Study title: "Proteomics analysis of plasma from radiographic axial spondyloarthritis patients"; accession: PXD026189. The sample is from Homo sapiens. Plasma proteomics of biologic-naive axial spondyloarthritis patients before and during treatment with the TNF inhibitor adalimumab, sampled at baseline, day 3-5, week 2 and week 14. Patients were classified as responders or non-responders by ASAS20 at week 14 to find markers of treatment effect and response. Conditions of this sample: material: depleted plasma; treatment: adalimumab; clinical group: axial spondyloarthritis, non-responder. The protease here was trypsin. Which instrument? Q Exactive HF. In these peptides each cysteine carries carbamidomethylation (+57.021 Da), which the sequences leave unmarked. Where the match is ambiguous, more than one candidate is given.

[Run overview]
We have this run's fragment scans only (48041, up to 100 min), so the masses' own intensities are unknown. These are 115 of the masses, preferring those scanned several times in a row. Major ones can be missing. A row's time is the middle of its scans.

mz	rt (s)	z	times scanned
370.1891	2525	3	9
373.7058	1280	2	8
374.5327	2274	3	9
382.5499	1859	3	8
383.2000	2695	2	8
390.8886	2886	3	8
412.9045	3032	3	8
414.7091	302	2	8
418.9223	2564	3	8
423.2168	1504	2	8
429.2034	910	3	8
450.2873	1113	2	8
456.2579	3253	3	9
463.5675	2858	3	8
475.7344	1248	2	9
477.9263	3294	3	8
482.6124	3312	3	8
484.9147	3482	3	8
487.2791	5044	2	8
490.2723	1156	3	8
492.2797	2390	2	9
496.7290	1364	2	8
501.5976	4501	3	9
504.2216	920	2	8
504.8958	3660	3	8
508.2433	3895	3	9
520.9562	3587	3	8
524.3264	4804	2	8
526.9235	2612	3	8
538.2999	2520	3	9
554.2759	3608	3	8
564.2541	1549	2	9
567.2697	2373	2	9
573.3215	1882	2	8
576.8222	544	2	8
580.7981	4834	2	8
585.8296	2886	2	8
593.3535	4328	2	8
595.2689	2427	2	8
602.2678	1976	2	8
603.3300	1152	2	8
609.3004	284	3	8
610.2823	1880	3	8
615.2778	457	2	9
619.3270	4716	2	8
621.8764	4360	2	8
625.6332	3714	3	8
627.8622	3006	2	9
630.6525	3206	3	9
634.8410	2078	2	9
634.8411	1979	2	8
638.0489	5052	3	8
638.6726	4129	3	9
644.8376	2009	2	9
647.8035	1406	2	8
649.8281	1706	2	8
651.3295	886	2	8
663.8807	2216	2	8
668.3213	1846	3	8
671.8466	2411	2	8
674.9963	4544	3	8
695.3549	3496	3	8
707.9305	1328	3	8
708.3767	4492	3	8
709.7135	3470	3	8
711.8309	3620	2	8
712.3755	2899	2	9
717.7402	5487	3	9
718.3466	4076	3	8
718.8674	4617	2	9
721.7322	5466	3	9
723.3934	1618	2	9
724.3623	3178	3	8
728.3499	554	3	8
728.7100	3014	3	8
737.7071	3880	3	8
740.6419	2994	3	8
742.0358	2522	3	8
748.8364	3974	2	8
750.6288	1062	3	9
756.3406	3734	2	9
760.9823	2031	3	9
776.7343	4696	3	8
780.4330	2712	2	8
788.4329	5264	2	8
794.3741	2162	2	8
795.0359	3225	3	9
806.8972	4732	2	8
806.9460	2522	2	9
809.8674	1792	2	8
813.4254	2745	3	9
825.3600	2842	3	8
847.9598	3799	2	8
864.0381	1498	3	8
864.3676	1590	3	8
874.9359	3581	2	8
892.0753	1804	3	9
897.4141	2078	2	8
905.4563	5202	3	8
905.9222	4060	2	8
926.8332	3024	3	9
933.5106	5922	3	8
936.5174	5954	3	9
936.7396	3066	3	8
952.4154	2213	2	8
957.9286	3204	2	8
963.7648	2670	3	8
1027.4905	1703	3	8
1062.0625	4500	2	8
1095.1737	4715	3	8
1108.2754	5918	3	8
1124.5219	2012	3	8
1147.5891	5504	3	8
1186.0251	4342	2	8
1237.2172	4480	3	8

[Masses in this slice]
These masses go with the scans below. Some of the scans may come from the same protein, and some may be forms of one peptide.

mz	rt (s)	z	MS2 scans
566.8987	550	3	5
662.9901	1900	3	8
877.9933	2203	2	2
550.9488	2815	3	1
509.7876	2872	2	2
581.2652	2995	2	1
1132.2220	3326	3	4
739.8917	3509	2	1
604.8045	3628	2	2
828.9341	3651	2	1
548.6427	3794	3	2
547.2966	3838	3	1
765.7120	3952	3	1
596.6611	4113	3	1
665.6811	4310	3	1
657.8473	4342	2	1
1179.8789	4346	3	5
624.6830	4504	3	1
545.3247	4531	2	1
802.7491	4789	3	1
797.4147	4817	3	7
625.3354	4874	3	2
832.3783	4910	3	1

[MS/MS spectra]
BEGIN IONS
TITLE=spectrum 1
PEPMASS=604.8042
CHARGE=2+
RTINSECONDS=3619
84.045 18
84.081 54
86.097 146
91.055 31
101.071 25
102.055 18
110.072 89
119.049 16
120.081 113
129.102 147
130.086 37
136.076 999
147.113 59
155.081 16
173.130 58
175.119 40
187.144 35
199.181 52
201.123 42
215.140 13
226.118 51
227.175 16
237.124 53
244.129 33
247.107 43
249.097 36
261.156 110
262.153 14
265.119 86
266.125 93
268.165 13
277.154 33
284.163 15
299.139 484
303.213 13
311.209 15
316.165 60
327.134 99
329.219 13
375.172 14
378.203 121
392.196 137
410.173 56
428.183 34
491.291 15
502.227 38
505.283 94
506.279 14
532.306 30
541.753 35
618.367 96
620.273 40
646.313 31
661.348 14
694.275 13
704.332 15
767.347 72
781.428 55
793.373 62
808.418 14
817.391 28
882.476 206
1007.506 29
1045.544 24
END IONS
Annotation: 147.113 [y1], 261.156 [y2], 392.196 [y3], 505.283 [y4], 618.367 [y5], 781.428 [y6], 882.476 [y7], 1045.544 [y8], 327.134 [b2], 428.183 [b3], 704.332 [b5], 129.102 [y1-H2O], 130.086 [y1-NH3], 244.129 [y2-NH3], 375.172 [y3-NH3], 410.173 [b3-H2O], 299.139 [a2], 199.181 [int. LI-CO], 227.175 [int. LI], 237.124 [int. YT-CO], 247.107 [int. YT-H2O], 265.119 [int. YT], 277.154 [int. YL], 378.203 [int. TYL], 491.291 [int. TYLI], 84.081 [imm K-NH3], 86.097 [imm L/I], 136.076 [imm Y]
Suggested sequence: YYTYLIMNK
Probability correct: 99%
Source protein: Complement C3 (C3, P01024)

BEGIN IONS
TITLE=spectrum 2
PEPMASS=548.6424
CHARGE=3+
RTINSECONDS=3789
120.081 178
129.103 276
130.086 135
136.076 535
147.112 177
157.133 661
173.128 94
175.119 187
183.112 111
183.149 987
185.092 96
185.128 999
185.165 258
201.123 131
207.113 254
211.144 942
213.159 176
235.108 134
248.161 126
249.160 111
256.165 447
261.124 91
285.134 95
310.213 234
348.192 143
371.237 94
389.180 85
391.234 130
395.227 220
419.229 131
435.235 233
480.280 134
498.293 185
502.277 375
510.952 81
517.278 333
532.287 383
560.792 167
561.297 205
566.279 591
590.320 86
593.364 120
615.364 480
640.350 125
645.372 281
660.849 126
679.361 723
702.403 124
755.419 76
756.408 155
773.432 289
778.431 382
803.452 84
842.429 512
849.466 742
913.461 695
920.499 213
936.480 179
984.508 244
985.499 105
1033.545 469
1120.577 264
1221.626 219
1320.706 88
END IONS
Annotation: 147.112 [y1], 248.161 [y2], 395.227 [y3], 532.287 [y4], 645.372 [y5], 773.432 [y6], 1033.545 [y8], 517.278 [y8(2+)], 1120.577 [y9], 560.792 [y9(2+)], 1221.626 [y10], 660.849 [y11(2+)], 510.952 [y13(3+)], 211.144 [b2], 129.103 [y1-H2O], 130.086 [y1-NH3], 755.419 [y6-H2O], 756.408 [y6-NH3], 593.364 [b6-H2O], 183.149 [a2], 310.213 [int. PIV], 389.180 [int. PYQ], 498.293 [int. PIVTS], 120.081 [imm F], 136.076 [imm Y], 561.297 [y9(2+) 13C]
Suggested sequence: IPIVTSPYQIHFTK
Probability correct: 99%
Source protein: Complement C3 (C3, P01024)

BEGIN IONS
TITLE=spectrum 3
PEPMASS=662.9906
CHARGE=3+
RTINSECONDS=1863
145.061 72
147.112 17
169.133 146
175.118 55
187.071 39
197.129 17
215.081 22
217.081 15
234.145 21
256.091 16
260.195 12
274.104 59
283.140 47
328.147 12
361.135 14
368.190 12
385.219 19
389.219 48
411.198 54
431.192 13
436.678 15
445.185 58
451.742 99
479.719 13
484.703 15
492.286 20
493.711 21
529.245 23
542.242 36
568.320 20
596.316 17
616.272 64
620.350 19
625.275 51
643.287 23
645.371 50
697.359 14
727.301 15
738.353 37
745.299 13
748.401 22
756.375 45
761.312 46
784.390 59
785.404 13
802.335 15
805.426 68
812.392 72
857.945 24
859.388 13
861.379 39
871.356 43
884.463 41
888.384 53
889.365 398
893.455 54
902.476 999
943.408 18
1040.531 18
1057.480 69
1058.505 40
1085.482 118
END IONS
Annotation: 147.112 [y1], 260.195 [y2], 492.286 [y4], 620.350 [y5], 748.401 [y6], 805.426 [y7], 902.476 [y8], 451.742 [y8(2+)], 145.061 [b2], 274.104 [b3], 361.135 [b4], 761.312 [b7], 889.365 [b8], 445.185 [b8(2+)], 493.711 [b9(2+)], 1085.482 [b10], 884.463 [y8-H2O], 256.091 [b3-H2O], 871.356 [b8-H2O], 436.678 [b8-NH3(2+)], 484.703 [b9-H2O(2+)], 169.133 [int. PV-CO], 187.071 [int. GQ[+0.9840]], 197.129 [int. PV], 217.081 [int. Q[+0.9840]S], 283.140 [int. PGQ], 411.198 [int. PGQQ], 542.242 [int. PGQQM], 643.287 [int. PGQQMT]
Suggested sequence: SGQ[+0.9840]SEDRQPVPGQQMTLK
Probability correct: 95%
Source protein: Complement C3 (C3, P01024)

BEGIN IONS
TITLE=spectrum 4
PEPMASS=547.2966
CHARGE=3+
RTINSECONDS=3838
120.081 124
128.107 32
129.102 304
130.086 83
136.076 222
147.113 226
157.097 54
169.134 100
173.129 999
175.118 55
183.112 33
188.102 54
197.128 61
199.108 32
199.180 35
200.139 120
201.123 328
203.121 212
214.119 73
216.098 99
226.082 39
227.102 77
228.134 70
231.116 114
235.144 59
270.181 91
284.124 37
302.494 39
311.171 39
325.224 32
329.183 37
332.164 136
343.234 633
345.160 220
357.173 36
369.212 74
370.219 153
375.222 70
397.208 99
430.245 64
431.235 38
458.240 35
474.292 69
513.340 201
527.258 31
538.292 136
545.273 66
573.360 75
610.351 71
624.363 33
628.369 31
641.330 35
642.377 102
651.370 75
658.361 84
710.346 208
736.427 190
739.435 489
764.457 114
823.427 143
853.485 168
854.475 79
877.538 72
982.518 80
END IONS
Annotation: 147.113 [y1], 343.234 [y3], 513.340 [y5], 642.377 [y6], 739.435 [y7], 370.219 [y7(2+)], 853.485 [y8], 982.518 [y9], 201.123 [b2], 332.164 [b3], 431.235 [b4], 545.273 [b5], 658.361 [b6], 129.102 [y1-H2O], 130.086 [y1-NH3], 325.224 [y3-H2O], 183.112 [b2-H2O], 641.330 [b6-NH3], 173.129 [a2], 169.134 [int. PV-CO], 197.128 [int. PV], 199.108 [int. PE-CO], 200.139 [int. NI-CO], 203.121 [int. VM-CO], 214.119 [int. VN], 227.102 [int. PE], 228.134 [int. NI], 231.116 [int. VM], 284.124 [int. PEG], 345.160 [int. MVN], 397.208 [int. PEGI], 458.240 [int. MVNI]
Suggested sequence: TVMVNIENPEGIPVK
Probability correct: 99%
Source protein: Complement C3 (C3, P01024)

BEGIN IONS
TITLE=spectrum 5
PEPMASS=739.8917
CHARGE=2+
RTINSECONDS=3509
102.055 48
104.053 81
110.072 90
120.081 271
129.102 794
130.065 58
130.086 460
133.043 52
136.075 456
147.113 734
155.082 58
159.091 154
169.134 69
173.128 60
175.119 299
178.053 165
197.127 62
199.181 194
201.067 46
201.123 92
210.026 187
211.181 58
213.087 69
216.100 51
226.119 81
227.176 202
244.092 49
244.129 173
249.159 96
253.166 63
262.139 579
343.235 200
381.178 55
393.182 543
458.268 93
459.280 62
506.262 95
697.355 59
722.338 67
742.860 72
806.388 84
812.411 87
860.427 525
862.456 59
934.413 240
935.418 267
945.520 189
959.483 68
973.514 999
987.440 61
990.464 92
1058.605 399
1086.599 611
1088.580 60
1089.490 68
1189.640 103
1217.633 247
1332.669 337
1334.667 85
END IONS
Annotation: 147.113 [y1], 262.139 [y2], 393.182 [y3], 506.262 [y4], 697.355 [b5], 860.427 [b6], 973.514 [b7], 1086.599 [b8], 1217.633 [b9], 1332.669 [b10], 129.102 [y1-H2O], 130.086 [y1-NH3], 244.129 [y2-H2O], 253.166 [b2-NH3], 945.520 [a7], 1058.605 [a8], 1189.640 [a9], 199.181 [int. LI-CO], 227.176 [int. LI], 104.053 [imm M], 136.075 [imm Y]
Suggested sequence: IRYYTYLIMN[+0.9840]K
Probability correct: 99%
Source protein: Complement C3 (C3, P01024)

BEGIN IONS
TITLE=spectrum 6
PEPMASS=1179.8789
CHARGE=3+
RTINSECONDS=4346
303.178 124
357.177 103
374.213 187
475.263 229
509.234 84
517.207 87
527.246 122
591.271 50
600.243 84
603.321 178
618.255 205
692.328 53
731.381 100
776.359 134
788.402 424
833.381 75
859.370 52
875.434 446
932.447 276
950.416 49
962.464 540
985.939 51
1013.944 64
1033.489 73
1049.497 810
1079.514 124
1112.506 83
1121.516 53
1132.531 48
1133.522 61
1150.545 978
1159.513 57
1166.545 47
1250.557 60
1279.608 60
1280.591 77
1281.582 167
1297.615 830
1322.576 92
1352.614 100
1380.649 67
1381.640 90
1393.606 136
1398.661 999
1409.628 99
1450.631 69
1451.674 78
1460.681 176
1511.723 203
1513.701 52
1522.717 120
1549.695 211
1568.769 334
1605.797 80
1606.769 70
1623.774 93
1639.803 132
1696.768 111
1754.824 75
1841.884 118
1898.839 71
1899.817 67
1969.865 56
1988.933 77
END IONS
Annotation: 303.178 [y2], 374.213 [y3], 475.263 [y4], 603.321 [y5], 731.381 [y6], 788.402 [y7], 875.434 [y8], 962.464 [y9], 1049.497 [y10], 1150.545 [y11], 1297.615 [y12], 1398.661 [y13], 1568.769 [y15], 1639.803 [y16], 1754.824 [y17], 1988.933 [y19], 1460.681 [y29(2+)], 357.177 [b4], 517.207 [b5], 618.255 [b6], 859.370 [b9], 1159.513 [b12], 1322.576 [b13], 1393.606 [b14], 1450.631 [b15], 1549.695 [b16], 1696.768 [b17], 1898.839 [b19], 1969.865 [b20], 1013.944 [b21(2+)], 1132.531 [y11-H2O], 1133.522 [y11-NH3], 1279.608 [y12-H2O], 1280.591 [y12-NH3], 1380.649 [y13-H2O], 1381.640 [y13-NH3], 1451.674 [y29-H2O(2+)], 600.243 [b6-H2O], 1112.506 [b23-NH3(2+)]
Suggested sequence: ADIGCTPGSGKDYAGVFSDAGLTFTSSSGQQTAQR
Probability correct: 99%
Source protein: Complement C3 (C3, P01024)

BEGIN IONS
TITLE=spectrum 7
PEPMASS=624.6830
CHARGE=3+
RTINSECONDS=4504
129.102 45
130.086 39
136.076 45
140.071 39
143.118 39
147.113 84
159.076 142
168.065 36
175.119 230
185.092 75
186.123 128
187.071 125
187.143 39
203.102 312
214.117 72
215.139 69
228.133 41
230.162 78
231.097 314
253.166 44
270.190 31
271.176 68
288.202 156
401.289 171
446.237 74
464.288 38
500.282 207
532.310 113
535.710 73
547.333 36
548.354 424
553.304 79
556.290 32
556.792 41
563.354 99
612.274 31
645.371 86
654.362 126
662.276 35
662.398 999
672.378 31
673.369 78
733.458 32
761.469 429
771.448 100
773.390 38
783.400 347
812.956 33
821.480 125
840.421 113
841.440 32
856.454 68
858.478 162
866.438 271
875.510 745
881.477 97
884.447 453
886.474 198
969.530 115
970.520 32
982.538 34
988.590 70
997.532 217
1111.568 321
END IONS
Annotation: 175.119 [y1], 288.202 [y2], 401.289 [y3], 548.354 [y4], 662.398 [y5], 761.469 [y6], 875.510 [y7], 988.590 [y8], 821.480 [y14(2+)], 231.097 [b2], 500.282 [b4], 654.362 [b6], 783.400 [b7], 884.447 [b8], 997.532 [b9], 1111.568 [b10], 556.290 [b10(2+)], 271.176 [y2-NH3], 645.371 [y5-NH3], 858.478 [y7-NH3], 812.956 [y14-NH3(2+)], 866.438 [b8-H2O], 203.102 [a2], 856.454 [a8], 969.530 [a9], 159.076 [int. GE-CO], 186.123 [int. NV-CO], 187.071 [int. GE], 187.143 [int. TL-CO], 214.117 [int. NV], 215.139 [int. TL], 228.133 [int. LN], 556.792 [b10(2+) 13C]
Suggested sequence: TELRPGETLNVNFLLR
Probability correct: 99%
Source protein: Complement C3 (C3, P01024)

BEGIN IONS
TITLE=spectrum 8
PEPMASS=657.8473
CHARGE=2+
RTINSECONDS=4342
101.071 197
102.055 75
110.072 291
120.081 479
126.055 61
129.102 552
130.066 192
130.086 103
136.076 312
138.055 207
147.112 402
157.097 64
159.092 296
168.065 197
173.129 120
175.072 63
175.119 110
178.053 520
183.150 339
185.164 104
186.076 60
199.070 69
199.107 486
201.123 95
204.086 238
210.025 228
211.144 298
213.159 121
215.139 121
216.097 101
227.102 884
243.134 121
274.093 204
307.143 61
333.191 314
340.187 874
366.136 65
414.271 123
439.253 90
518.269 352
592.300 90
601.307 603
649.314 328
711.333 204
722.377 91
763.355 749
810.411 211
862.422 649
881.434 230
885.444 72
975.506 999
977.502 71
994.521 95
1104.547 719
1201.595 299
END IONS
Annotation: 147.112 [y1], 333.191 [y2], 518.269 [y4], 649.314 [y5], 763.355 [y6], 862.422 [y7], 975.506 [y8], 1104.547 [y9], 1201.595 [y10], 601.307 [y10(2+)], 211.144 [b2], 340.187 [b3], 129.102 [y1-H2O], 130.086 [y1-NH3], 592.300 [y10-H2O(2+)], 183.150 [a2], 185.164 [int. LV-CO], 199.107 [int. PE-CO], 213.159 [int. LV], 215.139 [int. EL-CO], 227.102 [int. PE], 243.134 [int. EL], 439.253 [int. PELV], 101.071 [imm Q], 102.055 [imm E], 159.092 [imm W]
Suggested sequence: IPELVNMGQWK
Probability correct: 99%
Source protein: Complement C3 (C3, P01024)

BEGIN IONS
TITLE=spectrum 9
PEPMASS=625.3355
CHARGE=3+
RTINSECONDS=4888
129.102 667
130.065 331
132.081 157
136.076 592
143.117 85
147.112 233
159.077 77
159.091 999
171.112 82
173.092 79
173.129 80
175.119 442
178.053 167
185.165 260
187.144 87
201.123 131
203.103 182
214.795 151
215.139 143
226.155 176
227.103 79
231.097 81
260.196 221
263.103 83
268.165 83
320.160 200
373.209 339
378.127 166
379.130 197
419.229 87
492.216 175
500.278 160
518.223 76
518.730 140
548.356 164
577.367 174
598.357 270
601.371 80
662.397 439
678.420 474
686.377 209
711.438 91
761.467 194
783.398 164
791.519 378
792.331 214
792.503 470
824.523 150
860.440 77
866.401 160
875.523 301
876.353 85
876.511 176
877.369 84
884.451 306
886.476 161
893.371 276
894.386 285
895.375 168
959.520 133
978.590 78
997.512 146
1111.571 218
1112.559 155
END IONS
Annotation: 175.119 [y1], 548.356 [y4], 662.397 [y5], 761.467 [y6], 886.476 [y15(2+)], 231.097 [b2], 500.278 [b4], 783.398 [b7], 884.451 [b8], 1112.559 [b10], 203.103 [a2]
Suggested sequence: TELRPGETLN[+0.9840]VNFLLR via the M+1 peak
Probability correct: 75%
Close rivals: other, probability 25%
Source protein: Complement C3 (C3, P01024), if the peptide is right

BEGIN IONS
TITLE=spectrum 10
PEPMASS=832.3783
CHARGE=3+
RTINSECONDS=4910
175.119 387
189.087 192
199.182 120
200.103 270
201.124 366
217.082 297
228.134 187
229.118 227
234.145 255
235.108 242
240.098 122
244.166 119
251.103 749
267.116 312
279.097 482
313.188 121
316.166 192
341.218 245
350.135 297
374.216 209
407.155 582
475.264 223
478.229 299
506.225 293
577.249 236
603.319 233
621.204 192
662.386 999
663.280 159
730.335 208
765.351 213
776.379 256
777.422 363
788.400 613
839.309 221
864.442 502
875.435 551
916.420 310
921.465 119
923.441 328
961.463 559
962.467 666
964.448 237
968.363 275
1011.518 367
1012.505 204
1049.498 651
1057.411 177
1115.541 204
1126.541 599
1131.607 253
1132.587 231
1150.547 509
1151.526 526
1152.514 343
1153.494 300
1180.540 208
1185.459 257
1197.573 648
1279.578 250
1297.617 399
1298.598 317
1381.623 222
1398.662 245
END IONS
Annotation: 175.119 [y1], 374.216 [y3], 475.264 [y4], 603.319 [y5], 788.400 [y7], 875.435 [y8], 962.467 [y9], 1049.498 [y10], 1150.547 [y11], 1297.617 [y12], 1398.662 [y13], 279.097 [b2], 350.135 [b3], 407.155 [b4], 506.225 [b5], 1381.623 [y13-NH3], 776.379 [y15-NH3(2+)], 251.103 [a2], 478.229 [a5], 228.134 [int. AGV]
Suggested sequence: DYAGVFSDAGLTFTSSSGQQTAQR via the M+1 peak
Probability correct: 65%
Close rivals: other, probability 35%
Source protein: Complement C3 (C3, P01024), if the peptide is right

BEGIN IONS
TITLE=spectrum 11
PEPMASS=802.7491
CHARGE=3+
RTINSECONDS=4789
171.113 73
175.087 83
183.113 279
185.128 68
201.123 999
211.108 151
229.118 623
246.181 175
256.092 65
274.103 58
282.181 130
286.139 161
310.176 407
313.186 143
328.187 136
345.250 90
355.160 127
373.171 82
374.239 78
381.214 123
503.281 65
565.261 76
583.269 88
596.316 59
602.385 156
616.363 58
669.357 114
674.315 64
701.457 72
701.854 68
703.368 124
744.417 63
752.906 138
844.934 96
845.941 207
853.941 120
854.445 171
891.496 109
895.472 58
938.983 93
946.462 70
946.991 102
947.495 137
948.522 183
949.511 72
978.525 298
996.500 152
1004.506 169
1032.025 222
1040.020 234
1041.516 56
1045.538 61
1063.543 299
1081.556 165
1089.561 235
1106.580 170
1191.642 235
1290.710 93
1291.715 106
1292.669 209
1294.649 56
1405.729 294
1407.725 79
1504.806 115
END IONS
Annotation: 246.181 [y2], 345.250 [y3], 602.385 [y6], 701.457 [y7], 948.522 [y9], 1063.543 [y10], 1191.642 [y11], 596.316 [y11(2+)], 1290.710 [y12], 1405.729 [y13], 703.368 [y13(2+)], 1504.806 [y14], 752.906 [y14(2+)], 853.941 [y15(2+)], 946.991 [y17(2+)], 1004.506 [y18(2+)], 1040.020 [y19(2+)], 1089.561 [y20(2+)], 229.118 [b2], 328.187 [b3], 1045.538 [y10-H2O], 844.934 [y15-H2O(2+)], 211.108 [b2-H2O], 310.176 [b3-H2O], 381.214 [b4-H2O], 583.269 [b6-H2O], 201.123 [a2], 171.113 [int. VA], 256.092 [int. ADS-H2O], 274.103 [int. ADS], 286.139 [int. VAD], 373.171 [int. VADS], 854.445 [y15(2+) 13C], 947.495 [y17(2+) 13C], 1291.715 [y12 13C]
Suggested sequence: EVVADSVW[+15.9949]VDVKDSCVGSLVVK
Probability correct: 75%
Close rivals: other, probability 25%
Source protein: Complement C3 (C3, P01024), if the peptide is right

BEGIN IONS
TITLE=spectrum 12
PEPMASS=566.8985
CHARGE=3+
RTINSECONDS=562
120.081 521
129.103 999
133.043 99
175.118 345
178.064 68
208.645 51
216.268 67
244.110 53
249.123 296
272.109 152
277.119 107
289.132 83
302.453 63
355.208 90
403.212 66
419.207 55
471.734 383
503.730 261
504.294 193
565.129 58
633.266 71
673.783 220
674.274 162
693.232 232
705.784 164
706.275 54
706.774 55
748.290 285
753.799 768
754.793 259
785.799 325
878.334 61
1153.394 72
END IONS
Annotation: 175.118 [y1], 403.212 [y3], 503.730 [y8(2+)], 705.784 [y11(2+)], 785.799 [y12(2+)], 289.132 [b2], 693.232 [b5], 471.734 [y8-CH4SO(2+)], 673.783 [y11-CH4SO(2+)], 753.799 [y12-CH4SO(2+)], 272.109 [b2-NH3], 133.043 [imm C(cam)]
Suggested sequence: KCCEDGM[+15.9949]RENPMR
Probability correct: 55%
Close rivals: KCCEDGMRENPM[+15.9949]R, probability 35%
Localization is not certain.
Source protein: Complement C3 (C3, P01024)

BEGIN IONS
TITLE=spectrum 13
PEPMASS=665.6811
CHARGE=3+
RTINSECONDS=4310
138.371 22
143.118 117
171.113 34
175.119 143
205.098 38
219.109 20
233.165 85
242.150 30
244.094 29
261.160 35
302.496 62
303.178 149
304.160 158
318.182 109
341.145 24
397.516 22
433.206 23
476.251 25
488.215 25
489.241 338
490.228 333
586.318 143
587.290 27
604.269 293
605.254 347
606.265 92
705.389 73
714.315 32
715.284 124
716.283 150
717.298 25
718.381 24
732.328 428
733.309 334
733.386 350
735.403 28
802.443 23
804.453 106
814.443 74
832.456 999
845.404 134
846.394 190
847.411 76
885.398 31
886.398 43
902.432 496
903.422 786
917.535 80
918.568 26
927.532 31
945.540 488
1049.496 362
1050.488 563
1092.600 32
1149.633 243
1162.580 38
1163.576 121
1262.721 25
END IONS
Annotation: 175.119 [y1], 304.160 [y2], 433.206 [y3], 490.228 [y4], 605.254 [y5], 733.309 [y6], 846.394 [y7], 903.422 [y8], 1050.488 [y9], 1163.576 [y10], 586.318 [b6], 733.386 [b7], 832.456 [b8], 945.540 [b9], 1092.600 [b10], 1149.633 [b11], 1262.721 [b12], 716.283 [y6-NH3], 885.398 [y8-H2O], 886.398 [y8-NH3], 814.443 [b8-H2O], 927.532 [b9-H2O], 902.432 [b17-NH3(2+)], 705.389 [a7], 143.118 [int. GI-CO], 171.113 [int. GI], 205.098 [int. FG], 233.165 [int. IF-CO], 242.150 [int. IQ], 244.094 [int. QD], 261.160 [int. IF], 318.182 [int. AFV]
Suggested sequence: KVEGTAFVIFGIQDGEQ[+0.9840]R
Probability correct: 85%
Close rivals: KVEGTAFVIFGIQDGEQR via the M+1 peak, probability 5%
The 1 Da shift has two readings: isotope or deamidation.
Source protein: Complement C3 (C3, P01024)

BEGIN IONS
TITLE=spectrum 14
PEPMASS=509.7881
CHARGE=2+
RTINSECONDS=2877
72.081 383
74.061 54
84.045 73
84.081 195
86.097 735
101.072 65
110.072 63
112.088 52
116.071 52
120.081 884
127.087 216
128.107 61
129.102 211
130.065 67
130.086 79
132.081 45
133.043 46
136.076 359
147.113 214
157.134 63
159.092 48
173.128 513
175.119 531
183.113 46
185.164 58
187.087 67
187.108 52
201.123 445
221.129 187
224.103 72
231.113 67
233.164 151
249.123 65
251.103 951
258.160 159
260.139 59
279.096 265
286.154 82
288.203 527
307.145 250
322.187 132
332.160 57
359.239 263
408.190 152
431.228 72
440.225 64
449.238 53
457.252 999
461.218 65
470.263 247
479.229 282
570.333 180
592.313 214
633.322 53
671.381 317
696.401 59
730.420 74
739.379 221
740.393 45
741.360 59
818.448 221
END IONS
Annotation: 175.119 [y1], 457.252 [y4], 570.333 [y5], 671.381 [y6], 818.448 [y7], 201.123 [b2], 449.238 [b4], 440.225 [y4-NH3], 183.113 [b2-H2O], 431.228 [b4-H2O], 173.128 [a2], 221.129 [int. TF-CO], 231.113 [int. TF-H2O], 249.123 [int. TF], 72.081 [imm V], 74.061 [imm T], 86.097 [imm L/I], 112.088 [imm R-NH3], 120.081 [imm F]
Suggested sequence: VTFTIPANR
Probability correct: 99%
Source protein: Complement C3 (C3, P01024)

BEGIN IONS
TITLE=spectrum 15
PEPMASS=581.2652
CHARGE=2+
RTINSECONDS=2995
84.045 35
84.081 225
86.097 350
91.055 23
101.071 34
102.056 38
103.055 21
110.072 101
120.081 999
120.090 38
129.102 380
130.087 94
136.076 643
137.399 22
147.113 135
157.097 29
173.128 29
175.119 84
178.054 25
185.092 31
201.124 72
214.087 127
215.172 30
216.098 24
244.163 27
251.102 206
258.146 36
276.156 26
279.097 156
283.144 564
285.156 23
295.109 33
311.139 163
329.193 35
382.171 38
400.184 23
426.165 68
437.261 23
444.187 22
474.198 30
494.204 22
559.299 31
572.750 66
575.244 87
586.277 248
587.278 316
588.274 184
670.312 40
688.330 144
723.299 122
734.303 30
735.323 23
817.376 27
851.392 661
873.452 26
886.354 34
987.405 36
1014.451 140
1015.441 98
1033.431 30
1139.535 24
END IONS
Annotation: 147.113 [y1], 575.244 [y4], 688.330 [y5], 851.392 [y6], 1014.451 [y7], 311.139 [b2], 474.198 [b3], 129.102 [y1-H2O], 130.087 [y1-NH3], 670.312 [y5-H2O], 283.144 [a2], 572.750 [parent-NH3(2+)], 84.081 [imm K-NH3], 86.097 [imm L/I], 120.081 [imm F], 136.076 [imm Y]
Suggested sequence: FYYIYNEK with a sodium ion in place of a proton (+21.982 Da) (unlocalised)
Probability correct: 90%
Source protein: Complement C3 (C3, P01024)

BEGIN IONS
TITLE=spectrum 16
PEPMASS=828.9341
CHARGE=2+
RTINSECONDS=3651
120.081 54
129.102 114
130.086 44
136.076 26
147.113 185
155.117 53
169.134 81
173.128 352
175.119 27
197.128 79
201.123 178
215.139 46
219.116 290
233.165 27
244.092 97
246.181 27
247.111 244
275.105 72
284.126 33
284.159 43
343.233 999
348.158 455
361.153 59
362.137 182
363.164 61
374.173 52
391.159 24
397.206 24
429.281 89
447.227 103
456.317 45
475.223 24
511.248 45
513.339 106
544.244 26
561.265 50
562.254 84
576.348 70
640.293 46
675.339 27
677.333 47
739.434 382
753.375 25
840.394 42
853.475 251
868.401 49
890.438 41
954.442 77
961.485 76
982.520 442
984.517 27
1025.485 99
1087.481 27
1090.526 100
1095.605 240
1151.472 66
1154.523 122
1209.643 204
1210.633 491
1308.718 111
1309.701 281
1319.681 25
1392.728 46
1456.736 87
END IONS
Relative to scan 4, this peptide measures about 16.99 Da heavier. Recurring here: that scan's b2, y1, y3, y5, y7, y8 and y9. Moved by the same mass: that scan's b5 to 562.254, b6 to 675.339.
Annotation: 147.113 [y1], 246.181 [y2], 343.233 [y3], 456.317 [y4], 513.339 [y5], 739.434 [y7], 853.475 [y8], 982.520 [y9], 1095.605 [y10], 1210.633 [y11], 1309.701 [y12], 1456.736 [y13], 201.123 [b2], 348.158 [b3], 447.227 [b4], 562.254 [b5], 675.339 [b6], 129.102 [y1-H2O], 130.086 [y1-NH3], 1392.728 [y13-CH4SO], 284.159 [b3-CH4SO], 544.244 [b5-H2O], 173.128 [a2], 169.134 [int. PV-CO], 197.128 [int. PV], 219.116 [int. VM[+15.9949]-CO], 244.092 [int. EN], 247.111 [int. VM[+15.9949]], 284.126 [int. PEG], 362.137 [int. M[+15.9949]VN[+0.9840]], 397.206 [int. PEGI], 475.223 [int. M[+15.9949]VN[+0.9840]I]
Suggested sequence: TVM[+15.9949]VN[+0.9840]IENPEGIPVK
Probability correct: 99%
Source protein: Complement C3 (C3, P01024)

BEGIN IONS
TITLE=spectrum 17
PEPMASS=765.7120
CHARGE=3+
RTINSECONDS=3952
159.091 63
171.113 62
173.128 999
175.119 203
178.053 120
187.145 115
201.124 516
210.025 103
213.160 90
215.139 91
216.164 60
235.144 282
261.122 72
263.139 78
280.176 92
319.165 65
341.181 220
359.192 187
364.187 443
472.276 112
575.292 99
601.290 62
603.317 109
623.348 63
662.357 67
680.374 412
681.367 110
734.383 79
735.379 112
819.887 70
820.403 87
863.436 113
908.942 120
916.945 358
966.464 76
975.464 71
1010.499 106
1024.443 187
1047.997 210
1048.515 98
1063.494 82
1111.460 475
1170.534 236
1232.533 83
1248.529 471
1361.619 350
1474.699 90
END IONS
Annotation: 175.119 [y1], 1024.443 [y9], 1111.460 [y10], 1248.529 [y11], 1361.619 [y12], 1474.699 [y13], 916.945 [y17(2+)], 201.124 [b2], 364.187 [b3], 603.317 [b6-H2O], 173.128 [a2], 213.160 [int. VI], 235.144 [int. YV-CO], 263.139 [int. YV], 359.192 [int. VSAT]
Suggested sequence: SLYVSATVILHSGSDM[+31.9898]VQAER
Probability correct: 40%
Close rivals: other, probability 60%
Source protein: Complement C3 (C3, P01024), if the peptide is right

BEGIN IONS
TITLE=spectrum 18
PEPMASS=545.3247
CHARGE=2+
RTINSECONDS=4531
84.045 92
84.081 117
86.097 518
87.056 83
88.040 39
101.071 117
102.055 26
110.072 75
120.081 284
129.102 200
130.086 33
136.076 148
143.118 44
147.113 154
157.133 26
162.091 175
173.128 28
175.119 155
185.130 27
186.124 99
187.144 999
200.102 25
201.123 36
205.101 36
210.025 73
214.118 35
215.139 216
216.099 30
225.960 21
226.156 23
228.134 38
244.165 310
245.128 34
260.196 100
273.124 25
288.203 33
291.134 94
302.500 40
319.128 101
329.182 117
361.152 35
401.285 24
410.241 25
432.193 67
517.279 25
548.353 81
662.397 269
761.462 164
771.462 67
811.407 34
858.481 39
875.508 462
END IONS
Relative to scan 7, this peptide measures about 782.39 Da lighter. Shared peaks include that scan's y1, y2, y3, y4, y5, y6 and y7. Moved by the same mass: scan 7's b9 to 215.139 (b2 here), b10 to 329.182 (b3 here).
Annotation: 175.119 [y1], 288.203 [y2], 401.285 [y3], 548.353 [y4], 662.397 [y5], 761.462 [y6], 875.508 [y7], 215.139 [b2], 329.182 [b3], 858.481 [y7-NH3], 410.241 [b4-H2O], 187.144 [a2], 186.124 [int. NV-CO], 214.118 [int. NV], 228.134 [int. LN], 86.097 [imm L/I], 87.056 [imm N], 120.081 [imm F]
Suggested sequence: TLNVNFLLR
Probability correct: 99%
Source protein: Complement C3 (C3, P01024)

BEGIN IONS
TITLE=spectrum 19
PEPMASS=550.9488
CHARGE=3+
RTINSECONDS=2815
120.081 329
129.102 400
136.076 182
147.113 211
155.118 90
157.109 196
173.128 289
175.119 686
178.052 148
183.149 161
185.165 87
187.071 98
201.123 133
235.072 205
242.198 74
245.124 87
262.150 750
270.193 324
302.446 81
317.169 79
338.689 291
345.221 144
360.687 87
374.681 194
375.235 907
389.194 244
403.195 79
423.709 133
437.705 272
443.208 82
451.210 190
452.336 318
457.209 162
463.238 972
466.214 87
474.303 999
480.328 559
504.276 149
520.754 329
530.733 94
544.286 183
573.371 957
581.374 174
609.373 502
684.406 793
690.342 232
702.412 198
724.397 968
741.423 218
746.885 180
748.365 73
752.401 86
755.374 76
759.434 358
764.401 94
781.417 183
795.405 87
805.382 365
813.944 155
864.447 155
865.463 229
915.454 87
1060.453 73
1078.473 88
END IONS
Annotation: 175.119 [y1], 262.150 [y2], 375.235 [y3], 474.303 [y4], 573.371 [y5], 702.412 [y6], 759.434 [y7], 270.193 [b2], 480.328 [b4], 317.169 [b5(2+)], 748.365 [b6], 374.681 [b6(2+)], 805.382 [b7], 403.195 [b7(2+)], 1078.473 [b10], 157.109 [y1-H2O], 245.124 [y2-NH3], 684.406 [y6-H2O], 741.423 [y7-H2O], 437.705 [b8-H2O(2+)], 466.214 [b9-H2O(2+)], 1060.453 [b10-H2O], 530.733 [b10-H2O(2+)], 242.198 [a2], 452.336 [a4], 173.128 [int. LS-CO], 187.071 [int. GE], 201.123 [int. LS]
Suggested sequence: RIPIEDGSGEVVLSR + an aluminium ion in place of three protons (+23.958 Da) (site open)
Probability correct: 90%
Source protein: Complement C3 (C3, P01024)

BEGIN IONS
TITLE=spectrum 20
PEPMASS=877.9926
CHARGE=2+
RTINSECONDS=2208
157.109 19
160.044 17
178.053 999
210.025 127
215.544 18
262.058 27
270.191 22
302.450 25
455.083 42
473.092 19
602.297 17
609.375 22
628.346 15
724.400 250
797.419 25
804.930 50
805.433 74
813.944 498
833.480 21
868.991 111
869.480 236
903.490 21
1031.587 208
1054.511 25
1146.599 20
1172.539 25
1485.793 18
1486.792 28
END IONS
Annotation: 1031.587 [y10], 1146.599 [y11], 1485.793 [y14], 270.191 [b2], 609.375 [b5], 724.400 [b6], 1054.511 [b10], 804.930 [b15(2+)], 868.991 [parent-H2O(2+)], 869.480 [parent-NH3(2+)], 805.433 [b15(2+) 13C], 1486.792 [y14 13C]
Suggested sequence: RIPIEDGSGEVVLSRK
Probability correct: 90%
Source protein: Complement C3 (C3, P01024)

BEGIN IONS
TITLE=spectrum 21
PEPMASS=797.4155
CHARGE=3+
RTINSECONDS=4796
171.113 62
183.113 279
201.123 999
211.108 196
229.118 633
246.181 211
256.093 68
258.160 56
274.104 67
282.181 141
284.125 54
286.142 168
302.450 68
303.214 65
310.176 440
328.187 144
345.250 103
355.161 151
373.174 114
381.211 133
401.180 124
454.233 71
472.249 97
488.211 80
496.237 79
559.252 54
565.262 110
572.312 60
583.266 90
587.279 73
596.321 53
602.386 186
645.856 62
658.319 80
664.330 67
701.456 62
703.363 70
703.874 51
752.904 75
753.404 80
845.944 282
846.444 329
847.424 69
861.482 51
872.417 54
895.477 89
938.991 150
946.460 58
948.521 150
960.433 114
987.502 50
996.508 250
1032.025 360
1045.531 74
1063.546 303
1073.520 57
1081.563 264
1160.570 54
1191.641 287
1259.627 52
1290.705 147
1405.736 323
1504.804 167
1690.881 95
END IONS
Annotation: 246.181 [y2], 345.250 [y3], 602.386 [y6], 701.456 [y7], 861.482 [y8], 948.521 [y9], 1063.546 [y10], 1191.641 [y11], 596.321 [y11(2+)], 1290.705 [y12], 645.856 [y12(2+)], 1405.736 [y13], 703.363 [y13(2+)], 1504.804 [y14], 752.904 [y14(2+)], 1690.881 [y15], 845.944 [y15(2+)], 895.477 [y16(2+)], 938.991 [y17(2+)], 996.508 [y18(2+)], 1032.025 [y19(2+)], 1081.563 [y20(2+)], 229.118 [b2], 328.187 [b3], 1045.531 [y10-H2O], 987.502 [y18-H2O(2+)], 211.108 [b2-H2O], 310.176 [b3-H2O], 381.211 [b4-H2O], 496.237 [b5-H2O], 583.266 [b6-H2O], 201.123 [a2], 171.113 [int. VA], 256.093 [int. ADS-H2O], 274.104 [int. ADS], 373.174 [int. VADS], 401.180 [int. WVD], 488.211 [int. DSVW], 753.404 [y14(2+) 13C], 846.444 [y15(2+) 13C]
Suggested sequence: EVVADSVWVDVKDSCVGSLVVK
Probability correct: 99%
Source protein: Complement C3 (C3, P01024)

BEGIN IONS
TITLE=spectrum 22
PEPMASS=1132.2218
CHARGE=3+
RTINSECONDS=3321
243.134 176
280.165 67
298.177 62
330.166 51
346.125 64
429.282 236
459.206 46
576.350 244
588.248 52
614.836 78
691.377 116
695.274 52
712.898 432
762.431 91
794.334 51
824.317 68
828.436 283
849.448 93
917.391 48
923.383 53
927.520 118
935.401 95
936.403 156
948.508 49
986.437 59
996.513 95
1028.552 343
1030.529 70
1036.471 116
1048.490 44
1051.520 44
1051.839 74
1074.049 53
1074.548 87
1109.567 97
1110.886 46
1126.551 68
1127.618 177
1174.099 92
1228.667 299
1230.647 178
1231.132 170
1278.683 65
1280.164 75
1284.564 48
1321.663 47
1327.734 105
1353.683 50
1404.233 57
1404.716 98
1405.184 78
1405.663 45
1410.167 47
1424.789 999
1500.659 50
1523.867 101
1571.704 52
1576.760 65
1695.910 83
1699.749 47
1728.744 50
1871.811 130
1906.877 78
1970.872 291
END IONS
Annotation: 429.282 [y4], 576.350 [y5], 691.377 [y6], 828.436 [y7], 1028.552 [y9], 1127.618 [y10], 1228.667 [y11], 614.836 [y11(2+)], 1327.734 [y12], 1424.789 [y13], 712.898 [y13(2+)], 1523.867 [y14], 762.431 [y14(2+)], 1695.910 [y16], 1074.049 [y20(2+)], 1109.567 [y21(2+)], 1174.099 [y22(2+)], 1280.164 [y24(2+)], 1353.683 [y25(2+)], 1576.760 [y29(2+)], 243.134 [b2], 330.166 [b3], 459.206 [b4], 588.248 [b5], 935.401 [b8], 1048.490 [b9], 1500.659 [b13], 1571.704 [b14], 1699.749 [b15], 1871.811 [b17], 936.403 [b17(2+)], 1970.872 [b18], 1410.167 [b26(2+)], 280.165 [y5-NH3(2+)], 996.513 [y19-H2O(2+)], 917.391 [b8-H2O], 1906.877 [b18-CH4SO], 1110.886 [parent-CH4SO(3+)], 1126.551 [parent-NH3(3+)], 298.177 [int. PVT], 346.125 [int. ESE], 1074.548 [y20(2+) 13C]
Suggested sequence: LESEETM[+15.9949]VLEAHDAQGDVPVTVTVHDFPGKK
Probability correct: 99%
Source protein: Complement C3 (C3, P01024)

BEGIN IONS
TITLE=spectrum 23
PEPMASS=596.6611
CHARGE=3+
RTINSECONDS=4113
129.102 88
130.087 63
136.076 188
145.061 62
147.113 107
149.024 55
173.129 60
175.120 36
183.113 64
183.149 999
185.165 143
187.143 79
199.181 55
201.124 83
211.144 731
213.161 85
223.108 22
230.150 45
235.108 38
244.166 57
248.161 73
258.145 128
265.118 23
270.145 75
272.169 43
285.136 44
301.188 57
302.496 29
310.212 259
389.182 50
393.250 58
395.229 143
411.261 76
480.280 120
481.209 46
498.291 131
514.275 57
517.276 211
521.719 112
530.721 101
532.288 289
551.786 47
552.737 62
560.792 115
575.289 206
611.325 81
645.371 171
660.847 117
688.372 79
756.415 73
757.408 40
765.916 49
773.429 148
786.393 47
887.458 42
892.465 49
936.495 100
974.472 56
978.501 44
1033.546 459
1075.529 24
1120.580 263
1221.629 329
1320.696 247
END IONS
Compared with scan 2, the neutral mass is about 144.06 Da heavier. Shared peaks include scan 2's y5, y6, y8, y8(2+), y9, y9(2+), y10 and y11(2+).
Annotation: 147.113 [y1], 248.161 [y2], 395.229 [y3], 532.288 [y4], 645.371 [y5], 773.429 [y6], 936.495 [y7], 1033.546 [y8], 517.276 [y8(2+)], 1120.580 [y9], 560.792 [y9(2+)], 1221.629 [y10], 1320.696 [y11], 660.847 [y11(2+)], 765.916 [y13(2+)], 145.061 [b2], 258.145 [b3], 129.102 [y1-H2O], 130.087 [y1-NH3], 514.275 [y4-H2O], 551.786 [y9-H2O(2+)], 757.408 [y13-NH3(2+)], 688.372 [b13-H2O(2+)], 230.150 [a3], 173.129 [int. VT-CO], 183.113 [int. VT-H2O], 183.149 [int. IP-CO], 185.165 [int. IV-CO], 201.124 [int. VT], 211.144 [int. IP], 213.161 [int. IV], 285.136 [int. HF], 310.212 [int. PIV], 389.182 [int. PYQ], 411.261 [int. PIVT], 498.291 [int. PIVTS], 786.393 [int. PYQIHF], 136.076 [imm Y]
Suggested sequence: SGIPIVTSPYQIHFTK
Probability correct: 99%
Source protein: Complement C3 (C3, P01024)

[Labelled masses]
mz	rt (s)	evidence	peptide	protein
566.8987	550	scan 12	KCCEDGM[+15.9949]RENPMR (site uncertain)	C3
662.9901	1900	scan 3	SGQ[+0.9840]SEDRQPVPGQQMTLK	C3
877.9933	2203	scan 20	RIPIEDGSGEVVLSRK	C3
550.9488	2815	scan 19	RIPIEDGSGEVVLSR with an aluminium ion in place of three protons (+23.958 Da) (unlocalised)	C3
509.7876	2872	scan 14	VTFTIPANR	C3
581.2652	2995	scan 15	FYYIYNEK + a sodium ion in place of a proton (+21.982 Da) (site open)	C3
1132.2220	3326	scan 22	LESEETM[+15.9949]VLEAHDAQGDVPVTVTVHDFPGKK	C3
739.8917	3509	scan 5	IRYYTYLIMN[+0.9840]K	C3
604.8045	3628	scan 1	YYTYLIMNK	C3
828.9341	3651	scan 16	TVM[+15.9949]VN[+0.9840]IENPEGIPVK	C3
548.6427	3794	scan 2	IPIVTSPYQIHFTK	C3
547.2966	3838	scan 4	TVMVNIENPEGIPVK	C3
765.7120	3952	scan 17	SLYVSATVILHSGSDM[+31.9898]VQAER (only a guess)	C3, if the peptide is right
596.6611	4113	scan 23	SGIPIVTSPYQIHFTK	C3
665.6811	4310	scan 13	KVEGTAFVIFGIQDGEQ[+0.9840]R	C3
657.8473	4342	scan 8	IPELVNMGQWK	C3
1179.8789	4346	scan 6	ADIGCTPGSGKDYAGVFSDAGLTFTSSSGQQTAQR	C3
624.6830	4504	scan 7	TELRPGETLNVNFLLR	C3
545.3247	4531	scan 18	TLNVNFLLR	C3
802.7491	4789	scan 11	EVVADSVW[+15.9949]VDVKDSCVGSLVVK (uncertain)	C3, if the peptide is right
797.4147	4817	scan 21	EVVADSVWVDVKDSCVGSLVVK	C3
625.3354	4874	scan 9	TELRPGETLN[+0.9840]VNFLLR via the M+1 peak (uncertain)	C3, if the peptide is right
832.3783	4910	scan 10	DYAGVFSDAGLTFTSSSGQQTAQR via the M+1 peak (uncertain)	C3, if the peptide is right

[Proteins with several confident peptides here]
- Scans 1, 2, 3, 4, 5, 6, 7, 8, 12, 13, 14, 15, 16, 18, 19, 20, 21, 22 and 23: 18 peptides of Complement C3 (C3, P01024). These scans cover residues 36-66, 86-94, 162-176, 195-205, 242-249, 264-281, 290-305, 344-359, 463-478, 487-497, 545-584, 623-657 and 692-704 of its 1663 residues. Scans 9, 10, 11 and 17 may belong here too.